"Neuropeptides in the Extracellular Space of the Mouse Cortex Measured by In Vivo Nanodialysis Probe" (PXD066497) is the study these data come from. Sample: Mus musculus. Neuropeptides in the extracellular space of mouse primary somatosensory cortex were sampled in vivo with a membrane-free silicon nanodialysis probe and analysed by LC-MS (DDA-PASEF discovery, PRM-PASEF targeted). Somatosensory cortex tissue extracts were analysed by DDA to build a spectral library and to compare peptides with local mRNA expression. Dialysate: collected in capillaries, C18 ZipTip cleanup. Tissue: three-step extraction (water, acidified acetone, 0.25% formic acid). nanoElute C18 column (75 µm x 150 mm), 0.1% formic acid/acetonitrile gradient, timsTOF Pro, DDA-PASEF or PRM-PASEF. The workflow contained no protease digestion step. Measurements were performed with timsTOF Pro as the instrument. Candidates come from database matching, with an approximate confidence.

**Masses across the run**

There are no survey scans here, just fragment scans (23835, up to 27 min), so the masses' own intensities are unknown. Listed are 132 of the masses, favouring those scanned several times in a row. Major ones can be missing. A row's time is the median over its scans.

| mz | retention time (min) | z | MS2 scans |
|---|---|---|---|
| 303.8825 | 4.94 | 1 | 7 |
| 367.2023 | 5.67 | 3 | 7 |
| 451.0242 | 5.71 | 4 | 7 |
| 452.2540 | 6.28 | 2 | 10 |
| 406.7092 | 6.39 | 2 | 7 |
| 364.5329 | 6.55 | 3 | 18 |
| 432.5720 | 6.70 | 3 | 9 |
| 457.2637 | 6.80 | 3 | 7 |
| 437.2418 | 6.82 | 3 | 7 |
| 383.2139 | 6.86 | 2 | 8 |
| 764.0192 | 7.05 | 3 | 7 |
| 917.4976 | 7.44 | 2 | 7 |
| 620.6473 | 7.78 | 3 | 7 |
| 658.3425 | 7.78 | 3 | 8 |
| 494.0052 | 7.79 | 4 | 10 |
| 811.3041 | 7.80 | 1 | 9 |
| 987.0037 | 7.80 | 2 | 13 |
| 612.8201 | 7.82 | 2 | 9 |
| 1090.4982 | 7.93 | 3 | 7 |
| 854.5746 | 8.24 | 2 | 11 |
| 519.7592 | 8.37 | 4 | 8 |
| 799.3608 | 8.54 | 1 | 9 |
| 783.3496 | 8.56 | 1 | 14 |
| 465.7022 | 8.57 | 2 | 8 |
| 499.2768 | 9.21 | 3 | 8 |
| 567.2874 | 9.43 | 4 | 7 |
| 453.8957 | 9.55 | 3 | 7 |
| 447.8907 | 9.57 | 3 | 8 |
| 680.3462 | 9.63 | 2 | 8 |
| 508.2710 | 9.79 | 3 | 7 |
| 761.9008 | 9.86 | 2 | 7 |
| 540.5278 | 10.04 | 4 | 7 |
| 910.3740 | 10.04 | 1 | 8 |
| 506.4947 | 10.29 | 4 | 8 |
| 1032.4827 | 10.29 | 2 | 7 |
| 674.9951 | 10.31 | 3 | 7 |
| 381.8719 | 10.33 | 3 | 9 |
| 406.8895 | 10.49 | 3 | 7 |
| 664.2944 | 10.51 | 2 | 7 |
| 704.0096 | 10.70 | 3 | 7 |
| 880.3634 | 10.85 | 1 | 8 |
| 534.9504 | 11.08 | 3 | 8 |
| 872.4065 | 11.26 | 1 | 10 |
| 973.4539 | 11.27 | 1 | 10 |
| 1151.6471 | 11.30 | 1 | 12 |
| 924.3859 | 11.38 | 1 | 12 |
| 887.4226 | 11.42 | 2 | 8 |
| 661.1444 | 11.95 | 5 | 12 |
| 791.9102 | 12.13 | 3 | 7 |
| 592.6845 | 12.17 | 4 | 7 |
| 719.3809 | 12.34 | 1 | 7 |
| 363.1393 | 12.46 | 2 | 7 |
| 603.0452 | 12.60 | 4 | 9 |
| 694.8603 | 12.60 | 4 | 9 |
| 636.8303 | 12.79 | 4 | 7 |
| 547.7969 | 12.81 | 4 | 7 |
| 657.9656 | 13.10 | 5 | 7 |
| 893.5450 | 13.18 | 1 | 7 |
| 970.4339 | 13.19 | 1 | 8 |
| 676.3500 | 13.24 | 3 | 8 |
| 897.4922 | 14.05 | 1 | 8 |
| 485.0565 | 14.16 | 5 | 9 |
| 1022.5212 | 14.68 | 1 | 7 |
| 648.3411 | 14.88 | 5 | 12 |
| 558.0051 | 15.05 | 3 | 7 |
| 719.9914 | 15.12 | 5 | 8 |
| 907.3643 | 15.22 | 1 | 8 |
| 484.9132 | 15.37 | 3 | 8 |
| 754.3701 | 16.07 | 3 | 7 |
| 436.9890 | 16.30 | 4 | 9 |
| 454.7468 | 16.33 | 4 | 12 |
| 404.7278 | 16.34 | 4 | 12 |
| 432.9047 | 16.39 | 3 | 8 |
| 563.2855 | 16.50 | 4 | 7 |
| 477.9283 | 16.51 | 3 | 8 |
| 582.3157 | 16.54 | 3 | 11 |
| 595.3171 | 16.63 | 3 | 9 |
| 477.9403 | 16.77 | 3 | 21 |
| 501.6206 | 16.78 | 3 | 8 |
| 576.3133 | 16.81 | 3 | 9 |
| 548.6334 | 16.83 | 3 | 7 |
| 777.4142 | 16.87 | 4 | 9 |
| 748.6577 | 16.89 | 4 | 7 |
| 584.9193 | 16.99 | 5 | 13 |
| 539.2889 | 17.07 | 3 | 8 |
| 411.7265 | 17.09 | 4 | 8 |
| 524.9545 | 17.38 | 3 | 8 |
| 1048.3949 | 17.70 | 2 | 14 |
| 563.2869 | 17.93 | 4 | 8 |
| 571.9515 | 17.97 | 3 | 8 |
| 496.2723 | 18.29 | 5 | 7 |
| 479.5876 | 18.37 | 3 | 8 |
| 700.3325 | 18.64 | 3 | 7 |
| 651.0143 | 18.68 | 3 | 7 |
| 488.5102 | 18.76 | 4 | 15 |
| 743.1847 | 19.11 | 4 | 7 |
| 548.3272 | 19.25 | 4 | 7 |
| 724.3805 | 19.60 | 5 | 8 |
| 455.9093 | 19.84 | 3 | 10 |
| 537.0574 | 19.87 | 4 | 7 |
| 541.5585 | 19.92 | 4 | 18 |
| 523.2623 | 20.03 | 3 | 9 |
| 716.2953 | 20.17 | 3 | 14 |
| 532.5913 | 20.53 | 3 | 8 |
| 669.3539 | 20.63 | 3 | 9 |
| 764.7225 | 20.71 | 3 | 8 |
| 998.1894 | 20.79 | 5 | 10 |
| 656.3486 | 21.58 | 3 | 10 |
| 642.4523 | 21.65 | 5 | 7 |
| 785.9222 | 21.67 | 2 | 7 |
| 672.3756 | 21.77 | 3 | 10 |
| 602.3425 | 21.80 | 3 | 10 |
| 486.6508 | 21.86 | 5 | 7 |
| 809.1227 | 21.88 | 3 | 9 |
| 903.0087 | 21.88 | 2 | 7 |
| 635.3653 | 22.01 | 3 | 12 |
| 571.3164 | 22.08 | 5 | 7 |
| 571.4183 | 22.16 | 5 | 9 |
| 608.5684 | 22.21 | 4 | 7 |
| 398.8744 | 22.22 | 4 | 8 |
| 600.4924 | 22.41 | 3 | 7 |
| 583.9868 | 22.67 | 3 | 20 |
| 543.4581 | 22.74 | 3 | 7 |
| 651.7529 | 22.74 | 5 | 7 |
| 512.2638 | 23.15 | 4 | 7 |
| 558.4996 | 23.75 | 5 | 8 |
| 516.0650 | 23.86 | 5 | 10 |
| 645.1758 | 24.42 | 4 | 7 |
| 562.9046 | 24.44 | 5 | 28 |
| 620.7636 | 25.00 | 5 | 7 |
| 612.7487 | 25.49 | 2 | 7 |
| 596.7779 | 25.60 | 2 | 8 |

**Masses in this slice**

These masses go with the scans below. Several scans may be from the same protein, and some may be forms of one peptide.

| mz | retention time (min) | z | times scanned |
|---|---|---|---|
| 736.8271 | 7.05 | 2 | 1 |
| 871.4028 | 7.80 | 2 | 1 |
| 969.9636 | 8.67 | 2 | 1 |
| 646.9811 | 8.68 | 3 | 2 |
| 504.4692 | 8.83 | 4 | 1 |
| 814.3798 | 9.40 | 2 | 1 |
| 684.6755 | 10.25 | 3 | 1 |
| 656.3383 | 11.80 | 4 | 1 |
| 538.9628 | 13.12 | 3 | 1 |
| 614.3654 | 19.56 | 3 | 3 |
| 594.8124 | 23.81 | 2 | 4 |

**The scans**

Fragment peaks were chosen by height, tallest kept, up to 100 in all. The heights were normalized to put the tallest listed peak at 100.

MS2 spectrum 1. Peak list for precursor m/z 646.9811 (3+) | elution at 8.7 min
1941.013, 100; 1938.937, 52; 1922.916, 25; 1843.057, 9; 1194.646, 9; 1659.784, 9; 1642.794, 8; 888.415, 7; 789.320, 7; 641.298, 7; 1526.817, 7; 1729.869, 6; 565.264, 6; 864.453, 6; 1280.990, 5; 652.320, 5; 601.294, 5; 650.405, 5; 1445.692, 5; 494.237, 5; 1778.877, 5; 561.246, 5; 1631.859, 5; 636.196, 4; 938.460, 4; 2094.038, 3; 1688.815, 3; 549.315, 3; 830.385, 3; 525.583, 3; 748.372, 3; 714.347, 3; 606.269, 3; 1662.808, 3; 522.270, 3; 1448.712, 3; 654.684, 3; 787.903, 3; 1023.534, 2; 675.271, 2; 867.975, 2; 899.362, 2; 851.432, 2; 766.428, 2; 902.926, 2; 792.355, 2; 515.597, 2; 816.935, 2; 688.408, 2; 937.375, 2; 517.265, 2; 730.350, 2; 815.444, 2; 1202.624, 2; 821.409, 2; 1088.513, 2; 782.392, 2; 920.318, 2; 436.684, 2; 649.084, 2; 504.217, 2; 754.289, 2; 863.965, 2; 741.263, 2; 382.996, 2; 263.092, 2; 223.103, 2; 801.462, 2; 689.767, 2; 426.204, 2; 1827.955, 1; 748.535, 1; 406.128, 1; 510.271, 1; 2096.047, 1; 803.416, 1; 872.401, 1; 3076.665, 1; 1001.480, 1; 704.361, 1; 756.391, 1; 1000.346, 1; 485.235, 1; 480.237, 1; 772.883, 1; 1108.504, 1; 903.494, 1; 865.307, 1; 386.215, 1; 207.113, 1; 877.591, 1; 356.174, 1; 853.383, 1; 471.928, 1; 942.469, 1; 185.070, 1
Fragment annotation: 504.217 -> y4, 517.265 -> b10-H2O 2+, 561.246 -> y5, 565.264 -> b5, 641.298 -> parent-NH3 3+, 652.320 -> y12 2+, 714.347 -> y14-H2O 2+, 789.320 -> y7, 821.409 -> b16-H2O 2+, 851.432 -> b8, 938.460 -> b9, 1001.480 -> y9, 1088.513 -> y10, 1445.692 -> y14, 1642.794 -> b16-NH3, 1659.784 -> b16, 1688.815 -> y16, 1938.937 -> parent
Candidates:
1. SYDKAASKSIVNNGHSFN (almost certain)
From: Carbonic anhydrase 2 (Ca2, P00920)

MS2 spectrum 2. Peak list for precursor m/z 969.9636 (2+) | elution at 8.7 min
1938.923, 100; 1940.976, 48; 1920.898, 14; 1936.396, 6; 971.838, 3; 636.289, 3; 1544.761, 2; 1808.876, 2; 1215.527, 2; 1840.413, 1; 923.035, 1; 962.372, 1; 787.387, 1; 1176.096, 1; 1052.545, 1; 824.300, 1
Fragment annotation: 636.289 -> b6, 1938.923 -> parent
Candidates:
1. SYDKAASKSIVNNGHSFN (about even)
From: Carbonic anhydrase 2 (Ca2, P00920), if the peptide is right

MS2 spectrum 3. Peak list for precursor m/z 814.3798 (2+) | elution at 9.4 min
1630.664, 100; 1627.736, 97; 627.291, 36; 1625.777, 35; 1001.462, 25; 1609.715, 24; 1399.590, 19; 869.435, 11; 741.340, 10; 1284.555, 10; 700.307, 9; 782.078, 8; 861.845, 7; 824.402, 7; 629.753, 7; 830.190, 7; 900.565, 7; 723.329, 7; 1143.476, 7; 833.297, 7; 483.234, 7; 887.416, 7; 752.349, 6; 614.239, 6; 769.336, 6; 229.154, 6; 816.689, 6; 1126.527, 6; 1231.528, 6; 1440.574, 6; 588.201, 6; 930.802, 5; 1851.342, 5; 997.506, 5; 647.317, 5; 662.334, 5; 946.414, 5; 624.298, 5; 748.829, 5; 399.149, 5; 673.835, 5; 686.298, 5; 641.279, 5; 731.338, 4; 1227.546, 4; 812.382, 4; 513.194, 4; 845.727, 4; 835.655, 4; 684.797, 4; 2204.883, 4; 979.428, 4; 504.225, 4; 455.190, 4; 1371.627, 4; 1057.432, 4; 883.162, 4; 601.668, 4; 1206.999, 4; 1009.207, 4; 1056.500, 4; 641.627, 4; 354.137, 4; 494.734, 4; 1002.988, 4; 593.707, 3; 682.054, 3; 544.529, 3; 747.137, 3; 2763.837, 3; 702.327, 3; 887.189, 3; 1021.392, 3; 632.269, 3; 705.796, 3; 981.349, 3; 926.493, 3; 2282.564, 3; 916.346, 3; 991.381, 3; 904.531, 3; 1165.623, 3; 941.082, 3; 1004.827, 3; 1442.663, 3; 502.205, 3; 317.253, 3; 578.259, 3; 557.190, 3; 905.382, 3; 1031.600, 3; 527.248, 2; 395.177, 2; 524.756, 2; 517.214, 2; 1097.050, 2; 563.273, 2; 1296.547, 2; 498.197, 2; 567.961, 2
Fragment annotation: 229.154 -> y2, 399.149 -> internal PEGD, 614.239 -> b7-NH3, 627.291 -> y6, 700.307 -> b14 2+, 723.329 -> y7-H2O, 741.340 -> y7, 748.829 -> b15 2+, 869.435 -> y8, 887.416 -> b9, 997.506 -> y9, 1001.462 -> b10, 1126.527 -> y10, 1227.546 -> b12, 1284.555 -> b13, 1371.627 -> y13, 1399.590 -> b14, 1442.663 -> y14, 1627.736 -> parent
Candidates:
1. GQASGTEQKNPEGDPL (almost certain)
From: Protein AF1q (Mllt11, P97783)

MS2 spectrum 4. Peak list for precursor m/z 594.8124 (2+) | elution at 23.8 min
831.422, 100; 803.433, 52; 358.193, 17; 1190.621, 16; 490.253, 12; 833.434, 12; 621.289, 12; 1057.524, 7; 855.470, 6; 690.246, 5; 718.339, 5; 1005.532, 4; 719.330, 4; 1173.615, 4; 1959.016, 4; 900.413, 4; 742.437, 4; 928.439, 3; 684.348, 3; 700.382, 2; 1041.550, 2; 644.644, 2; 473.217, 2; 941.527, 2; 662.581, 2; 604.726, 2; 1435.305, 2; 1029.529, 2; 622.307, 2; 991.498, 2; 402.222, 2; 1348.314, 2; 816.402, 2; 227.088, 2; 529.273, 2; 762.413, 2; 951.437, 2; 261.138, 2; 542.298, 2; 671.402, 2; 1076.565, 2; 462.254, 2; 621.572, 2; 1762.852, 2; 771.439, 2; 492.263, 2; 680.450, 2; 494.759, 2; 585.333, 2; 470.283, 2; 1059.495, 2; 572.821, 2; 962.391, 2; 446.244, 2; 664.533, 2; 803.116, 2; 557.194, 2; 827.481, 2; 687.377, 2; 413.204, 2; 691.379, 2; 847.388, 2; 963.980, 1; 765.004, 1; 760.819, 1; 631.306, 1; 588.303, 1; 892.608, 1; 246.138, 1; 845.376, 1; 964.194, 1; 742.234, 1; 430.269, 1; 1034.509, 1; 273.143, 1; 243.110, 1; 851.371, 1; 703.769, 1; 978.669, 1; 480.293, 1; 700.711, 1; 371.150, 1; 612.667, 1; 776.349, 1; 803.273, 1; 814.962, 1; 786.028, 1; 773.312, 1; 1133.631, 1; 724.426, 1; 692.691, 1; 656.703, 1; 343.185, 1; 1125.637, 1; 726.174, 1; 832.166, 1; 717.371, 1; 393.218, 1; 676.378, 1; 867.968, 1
Fragment annotation: 261.138 -> y2, 343.185 -> internal WR, 358.193 -> y3, 462.254 -> a3, 473.217 -> b3-NH3, 490.253 -> b3, 529.273 -> b8 2+, 621.289 -> b4, 718.339 -> b5, 803.433 -> a6, 831.422 -> b6, 855.470 -> y7, 1029.529 -> a8, 1041.550 -> y8, 1057.524 -> b8
Candidates:
1. FWRMPIPEL (highly likely)
From: Protein AF1q (Mllt11, P97783)

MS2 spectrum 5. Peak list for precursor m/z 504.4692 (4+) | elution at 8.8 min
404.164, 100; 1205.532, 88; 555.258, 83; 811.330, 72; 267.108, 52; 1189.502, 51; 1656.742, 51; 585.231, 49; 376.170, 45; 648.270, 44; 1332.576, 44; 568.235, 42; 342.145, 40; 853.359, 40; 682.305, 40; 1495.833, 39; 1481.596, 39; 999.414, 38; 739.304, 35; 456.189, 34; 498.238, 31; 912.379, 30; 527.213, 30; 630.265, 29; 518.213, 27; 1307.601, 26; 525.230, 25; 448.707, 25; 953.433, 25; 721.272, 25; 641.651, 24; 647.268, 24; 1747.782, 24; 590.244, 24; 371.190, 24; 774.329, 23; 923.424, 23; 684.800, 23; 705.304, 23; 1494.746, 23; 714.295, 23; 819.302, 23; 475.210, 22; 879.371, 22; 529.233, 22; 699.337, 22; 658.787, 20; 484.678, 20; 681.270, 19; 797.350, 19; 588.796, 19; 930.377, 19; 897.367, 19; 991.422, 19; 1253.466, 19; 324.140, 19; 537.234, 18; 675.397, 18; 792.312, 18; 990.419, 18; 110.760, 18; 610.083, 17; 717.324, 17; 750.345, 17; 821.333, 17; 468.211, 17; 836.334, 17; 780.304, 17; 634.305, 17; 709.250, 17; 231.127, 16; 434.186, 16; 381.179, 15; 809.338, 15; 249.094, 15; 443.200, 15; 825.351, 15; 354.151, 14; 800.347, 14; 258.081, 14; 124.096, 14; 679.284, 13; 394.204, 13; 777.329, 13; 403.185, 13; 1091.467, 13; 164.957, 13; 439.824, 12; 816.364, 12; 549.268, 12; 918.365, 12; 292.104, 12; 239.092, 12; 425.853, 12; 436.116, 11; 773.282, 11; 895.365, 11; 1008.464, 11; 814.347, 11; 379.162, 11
Fragment annotation: 249.094 -> b2-H2O, 267.108 -> b2, 324.140 -> b5 2+, 376.170 -> a3, 404.164 -> b3, 585.231 -> y4, 590.244 -> b4, 630.265 -> b10-NH3 2+, 647.268 -> b5, 658.787 -> b11-NH3 2+, 682.305 -> y5, 684.800 -> y11 2+, 739.304 -> y6, 792.312 -> b6-H2O, 797.350 -> y13-H2O 2+, 836.334 -> y7-NH3, 853.359 -> y7, 897.367 -> b7, 990.419 -> y8, 991.422 -> y8 M+1, 1205.532 -> y10
Candidates:
1. [+42.0106]-SHHWGYSKHNGPENWH (almost certain)
From: Carbonic anhydrase 2 (Ca2, P00920)

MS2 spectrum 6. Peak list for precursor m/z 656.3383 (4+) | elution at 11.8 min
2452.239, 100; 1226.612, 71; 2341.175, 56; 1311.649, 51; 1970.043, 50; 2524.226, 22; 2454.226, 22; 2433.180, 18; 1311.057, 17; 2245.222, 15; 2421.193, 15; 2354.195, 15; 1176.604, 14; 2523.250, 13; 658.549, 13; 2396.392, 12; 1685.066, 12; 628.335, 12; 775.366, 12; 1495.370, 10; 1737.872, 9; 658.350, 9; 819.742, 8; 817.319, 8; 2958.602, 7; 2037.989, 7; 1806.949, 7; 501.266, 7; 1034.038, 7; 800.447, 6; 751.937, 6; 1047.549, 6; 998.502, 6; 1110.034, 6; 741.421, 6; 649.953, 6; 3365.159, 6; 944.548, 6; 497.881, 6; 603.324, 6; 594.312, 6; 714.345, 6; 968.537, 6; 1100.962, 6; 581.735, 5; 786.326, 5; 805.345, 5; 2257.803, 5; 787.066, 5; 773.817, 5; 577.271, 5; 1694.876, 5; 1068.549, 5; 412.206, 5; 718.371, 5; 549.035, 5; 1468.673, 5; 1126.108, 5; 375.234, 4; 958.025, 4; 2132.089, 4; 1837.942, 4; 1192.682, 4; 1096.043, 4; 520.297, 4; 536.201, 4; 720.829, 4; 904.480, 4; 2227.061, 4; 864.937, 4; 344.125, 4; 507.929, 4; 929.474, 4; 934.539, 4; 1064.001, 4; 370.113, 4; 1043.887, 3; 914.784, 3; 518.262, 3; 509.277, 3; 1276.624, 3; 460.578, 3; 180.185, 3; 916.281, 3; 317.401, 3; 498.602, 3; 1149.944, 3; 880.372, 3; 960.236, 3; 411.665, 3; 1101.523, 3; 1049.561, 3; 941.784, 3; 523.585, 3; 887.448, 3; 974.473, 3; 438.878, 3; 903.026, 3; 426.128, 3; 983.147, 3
Fragment annotation: 628.335 -> y5, 741.421 -> y6, 887.448 -> y7-NH3, 904.480 -> y7, 1226.612 -> y20 2+, 1276.624 -> y10, 2452.239 -> y20, 2523.250 -> y21
Candidates:
1. VAPSKAREYSKEGWEYLKEHSK (highly likely)
From: MICOS complex subunit MIC13 (Micos13, Q8R404)

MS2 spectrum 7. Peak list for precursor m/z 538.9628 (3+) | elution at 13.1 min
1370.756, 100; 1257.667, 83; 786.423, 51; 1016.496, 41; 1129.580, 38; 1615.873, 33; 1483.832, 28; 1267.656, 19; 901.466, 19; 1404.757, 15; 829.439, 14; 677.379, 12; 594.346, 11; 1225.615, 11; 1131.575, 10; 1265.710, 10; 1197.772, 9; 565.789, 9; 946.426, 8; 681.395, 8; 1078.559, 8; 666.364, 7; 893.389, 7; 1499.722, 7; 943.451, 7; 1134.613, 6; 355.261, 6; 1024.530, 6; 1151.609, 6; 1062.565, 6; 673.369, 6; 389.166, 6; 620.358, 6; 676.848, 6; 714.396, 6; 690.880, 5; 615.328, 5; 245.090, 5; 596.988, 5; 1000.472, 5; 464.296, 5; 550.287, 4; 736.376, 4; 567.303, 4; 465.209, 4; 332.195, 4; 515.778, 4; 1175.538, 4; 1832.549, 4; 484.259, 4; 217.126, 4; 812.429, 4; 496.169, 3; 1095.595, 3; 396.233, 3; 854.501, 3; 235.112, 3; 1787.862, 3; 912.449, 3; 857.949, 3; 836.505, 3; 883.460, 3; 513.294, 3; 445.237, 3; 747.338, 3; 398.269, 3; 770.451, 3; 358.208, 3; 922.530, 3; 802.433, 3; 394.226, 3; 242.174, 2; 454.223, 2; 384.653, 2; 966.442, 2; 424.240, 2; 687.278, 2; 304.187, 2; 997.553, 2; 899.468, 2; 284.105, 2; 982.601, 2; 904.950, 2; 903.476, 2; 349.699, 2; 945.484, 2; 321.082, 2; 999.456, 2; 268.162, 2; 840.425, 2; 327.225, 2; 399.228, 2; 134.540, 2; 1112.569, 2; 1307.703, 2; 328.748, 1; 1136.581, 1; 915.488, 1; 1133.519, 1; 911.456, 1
Fragment annotation: 358.208 -> b3, 389.166 -> y4, 673.369 -> y6, 677.379 -> y12-NH3 2+, 812.429 -> b7-NH3, 829.439 -> b7, 883.460 -> y8-H2O, 901.466 -> y8, 999.456 -> y9-NH3, 1016.496 -> y9, 1112.569 -> y10-NH3, 1129.580 -> y10, 1257.667 -> y11, 1370.756 -> y12, 1483.832 -> y13
Candidates:
1. MILKIDDIRKPGES (almost certain)
From: T-complex protein 1 subunit epsilon (Cct5, P80316)

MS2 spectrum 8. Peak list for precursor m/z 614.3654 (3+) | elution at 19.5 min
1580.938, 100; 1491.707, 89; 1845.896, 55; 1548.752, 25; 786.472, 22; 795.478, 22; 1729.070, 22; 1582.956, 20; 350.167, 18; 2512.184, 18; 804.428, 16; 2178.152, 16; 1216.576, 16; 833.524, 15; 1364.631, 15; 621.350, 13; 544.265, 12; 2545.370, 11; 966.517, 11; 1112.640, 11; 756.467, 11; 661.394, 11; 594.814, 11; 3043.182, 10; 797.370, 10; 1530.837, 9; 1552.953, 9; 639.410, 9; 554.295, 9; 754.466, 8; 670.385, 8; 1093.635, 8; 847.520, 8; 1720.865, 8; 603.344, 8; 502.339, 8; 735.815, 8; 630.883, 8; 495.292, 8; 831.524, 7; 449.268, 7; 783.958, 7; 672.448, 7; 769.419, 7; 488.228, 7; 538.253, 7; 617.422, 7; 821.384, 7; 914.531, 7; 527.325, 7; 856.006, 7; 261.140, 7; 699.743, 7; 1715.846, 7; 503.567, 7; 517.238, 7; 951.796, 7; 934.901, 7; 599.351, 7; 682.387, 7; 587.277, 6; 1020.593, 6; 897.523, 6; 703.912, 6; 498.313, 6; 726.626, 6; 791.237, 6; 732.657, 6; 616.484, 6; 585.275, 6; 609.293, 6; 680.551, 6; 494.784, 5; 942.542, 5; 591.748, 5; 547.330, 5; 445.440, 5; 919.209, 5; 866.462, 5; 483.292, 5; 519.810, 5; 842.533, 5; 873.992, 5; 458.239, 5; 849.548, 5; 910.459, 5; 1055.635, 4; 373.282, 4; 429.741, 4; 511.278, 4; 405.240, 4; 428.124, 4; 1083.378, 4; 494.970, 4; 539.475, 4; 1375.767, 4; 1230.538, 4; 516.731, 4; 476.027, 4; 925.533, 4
Fragment annotation: 261.140 -> y2, 502.339 -> b4, 519.810 -> b10-NH3 2+, 599.351 -> y5-NH3, 670.385 -> y13 2+, 672.448 -> b6, 786.472 -> y7, 847.520 -> b16 2+, 856.006 -> y16-NH3 2+, 914.531 -> y8, 1055.635 -> b10, 1112.640 -> b11, 1552.953 -> a15, 1580.938 -> b15
Candidates:
1. IFLKIGPASQGLQKVLE (highly likely)
From: Carbonic anhydrase 2 (Ca2, P00920)

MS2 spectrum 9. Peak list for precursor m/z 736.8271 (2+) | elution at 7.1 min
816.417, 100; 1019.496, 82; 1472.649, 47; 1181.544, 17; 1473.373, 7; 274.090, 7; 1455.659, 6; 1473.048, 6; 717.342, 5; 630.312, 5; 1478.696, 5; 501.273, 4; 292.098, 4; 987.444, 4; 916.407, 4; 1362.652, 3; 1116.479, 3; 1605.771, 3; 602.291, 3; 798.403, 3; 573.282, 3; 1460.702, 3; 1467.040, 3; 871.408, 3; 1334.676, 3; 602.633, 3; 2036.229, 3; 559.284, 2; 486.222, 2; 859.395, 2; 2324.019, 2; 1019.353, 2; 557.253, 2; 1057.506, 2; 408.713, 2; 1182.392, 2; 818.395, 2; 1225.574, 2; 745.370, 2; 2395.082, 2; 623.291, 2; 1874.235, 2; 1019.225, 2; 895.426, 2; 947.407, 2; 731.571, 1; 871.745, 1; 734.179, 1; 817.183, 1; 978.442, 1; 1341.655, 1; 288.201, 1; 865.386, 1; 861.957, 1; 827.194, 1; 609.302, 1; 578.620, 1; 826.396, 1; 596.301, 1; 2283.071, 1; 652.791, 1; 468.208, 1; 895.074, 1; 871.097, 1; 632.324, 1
Fragment annotation: 468.208 -> b4-H2O, 486.222 -> b4, 557.253 -> b5, 559.284 -> y5, 630.312 -> y6, 859.395 -> y9, 916.407 -> y10, 987.444 -> y11, 1116.479 -> y12, 1472.649 -> parent
Candidates:
1. [+42.0106]-ADKEAGGGDAGPRET (highly likely)
From: Heat shock 70 kDa protein 12A (Hspa12a, Q8K0U4)

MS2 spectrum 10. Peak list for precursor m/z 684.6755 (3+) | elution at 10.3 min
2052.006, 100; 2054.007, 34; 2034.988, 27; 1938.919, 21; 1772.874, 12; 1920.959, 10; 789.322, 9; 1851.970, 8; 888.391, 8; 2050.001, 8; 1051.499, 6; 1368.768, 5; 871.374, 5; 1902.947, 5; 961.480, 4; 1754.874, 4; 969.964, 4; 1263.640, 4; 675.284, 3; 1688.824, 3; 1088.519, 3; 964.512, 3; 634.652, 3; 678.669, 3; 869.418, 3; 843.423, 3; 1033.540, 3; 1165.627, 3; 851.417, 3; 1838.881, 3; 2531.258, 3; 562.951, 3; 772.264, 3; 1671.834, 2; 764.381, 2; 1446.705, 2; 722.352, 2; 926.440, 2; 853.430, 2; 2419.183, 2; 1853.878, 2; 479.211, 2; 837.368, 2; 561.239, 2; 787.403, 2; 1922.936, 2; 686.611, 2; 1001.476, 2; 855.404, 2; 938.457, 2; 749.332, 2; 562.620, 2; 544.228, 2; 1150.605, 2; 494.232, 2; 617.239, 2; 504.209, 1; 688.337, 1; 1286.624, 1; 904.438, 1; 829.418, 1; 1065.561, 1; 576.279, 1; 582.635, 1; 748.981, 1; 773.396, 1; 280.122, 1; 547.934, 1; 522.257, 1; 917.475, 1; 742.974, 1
Relative to scan 1, this peptide measures about 113.08 Da heavier. Recurring here: scan 1's y5, y7, y9 and y16. Moved by the same mass: scan 1's b8 to 964.512 (b9 here), b16 to 1772.874 (b17 here).
Fragment annotation: 479.211 -> b4, 561.239 -> y5, 675.284 -> y6, 678.669 -> parent-H2O 3+, 787.403 -> y15 2+, 789.322 -> y7, 843.423 -> b16 2+, 888.391 -> y8, 926.440 -> y17 2+, 964.512 -> b9, 969.964 -> y18 2+, 1001.476 -> y9, 1688.824 -> y16, 1754.874 -> b17-H2O, 1772.874 -> b17, 1938.919 -> y18, 2052.006 -> parent
Candidates:
1. ISYDKAASKSIVNNGHSFN (almost certain)
From: Carbonic anhydrase 2 (Ca2, P00920)

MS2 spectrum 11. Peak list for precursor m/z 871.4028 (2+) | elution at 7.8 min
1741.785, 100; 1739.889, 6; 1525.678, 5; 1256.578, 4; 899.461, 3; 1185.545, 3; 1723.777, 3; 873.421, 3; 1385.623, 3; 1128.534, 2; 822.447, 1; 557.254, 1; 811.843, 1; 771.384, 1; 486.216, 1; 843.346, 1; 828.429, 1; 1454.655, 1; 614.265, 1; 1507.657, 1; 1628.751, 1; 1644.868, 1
Relative to scan 9, the neutral mass is about 269.15 Da heavier. Recurring here: that scan's b4 and b5. Moved by the same mass: scan 9's y5 to 828.429 (y8 here), y6 to 899.461 (y9 here), y9 to 1128.534 (y12 here), y10 to 1185.545 (y13 here), y11 to 1256.578 (y14 here).
Fragment annotation: 486.216 -> b4, 557.254 -> b5, 828.429 -> y8, 843.346 -> b9, 899.461 -> y9, 1128.534 -> y12, 1185.545 -> y13, 1256.578 -> y14, 1385.623 -> y15, 1454.655 -> b15, 1507.657 -> b16-H2O, 1525.678 -> b16, 1628.751 -> y17, 1741.785 -> parent
Candidates:
1. [+42.0106]-ADKEAGGGDAGPRETAPT (almost certain)
From: Heat shock 70 kDa protein 12A (Hspa12a, Q8K0U4)

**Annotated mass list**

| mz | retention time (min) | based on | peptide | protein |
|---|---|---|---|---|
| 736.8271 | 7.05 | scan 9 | [+42.0106]-ADKEAGGGDAGPRET | Hspa12a |
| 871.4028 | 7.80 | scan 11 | [+42.0106]-ADKEAGGGDAGPRETAPT | Hspa12a |
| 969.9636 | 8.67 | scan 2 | SYDKAASKSIVNNGHSFN (uncertain) | Ca2, if the peptide is right |
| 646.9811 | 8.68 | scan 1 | SYDKAASKSIVNNGHSFN | Ca2 |
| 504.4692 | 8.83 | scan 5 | [+42.0106]-SHHWGYSKHNGPENWH | Ca2 |
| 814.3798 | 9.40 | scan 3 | GQASGTEQKNPEGDPL | Mllt11 |
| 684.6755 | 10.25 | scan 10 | ISYDKAASKSIVNNGHSFN | Ca2 |
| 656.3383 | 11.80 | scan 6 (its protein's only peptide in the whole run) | VAPSKAREYSKEGWEYLKEHSK | Micos13 (rests on one peptide) |
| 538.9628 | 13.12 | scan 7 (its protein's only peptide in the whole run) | MILKIDDIRKPGES | Cct5 (rests on one peptide) |
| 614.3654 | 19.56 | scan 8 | IFLKIGPASQGLQKVLE | Ca2 |
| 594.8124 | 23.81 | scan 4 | FWRMPIPEL | Mllt11 |

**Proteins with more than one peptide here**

- Scans 1, 5, 8 and 10: 4 peptides of Carbonic anhydrase 2 (Ca2, P00920). These scans cover residues 2-17, 49-67 and 145-161 of its 260 residues. Scan 2 may belong here too.
- Scans 3 and 4: 2 peptides of Protein AF1q (Mllt11, P97783). These scans cover residues 14-22 and 51-66 of its 90 residues.
- Scans 9 and 11: 2 peptides of Heat shock 70 kDa protein 12A (Hspa12a, Q8K0U4). These scans cover residues 2-19 of its 675 residues.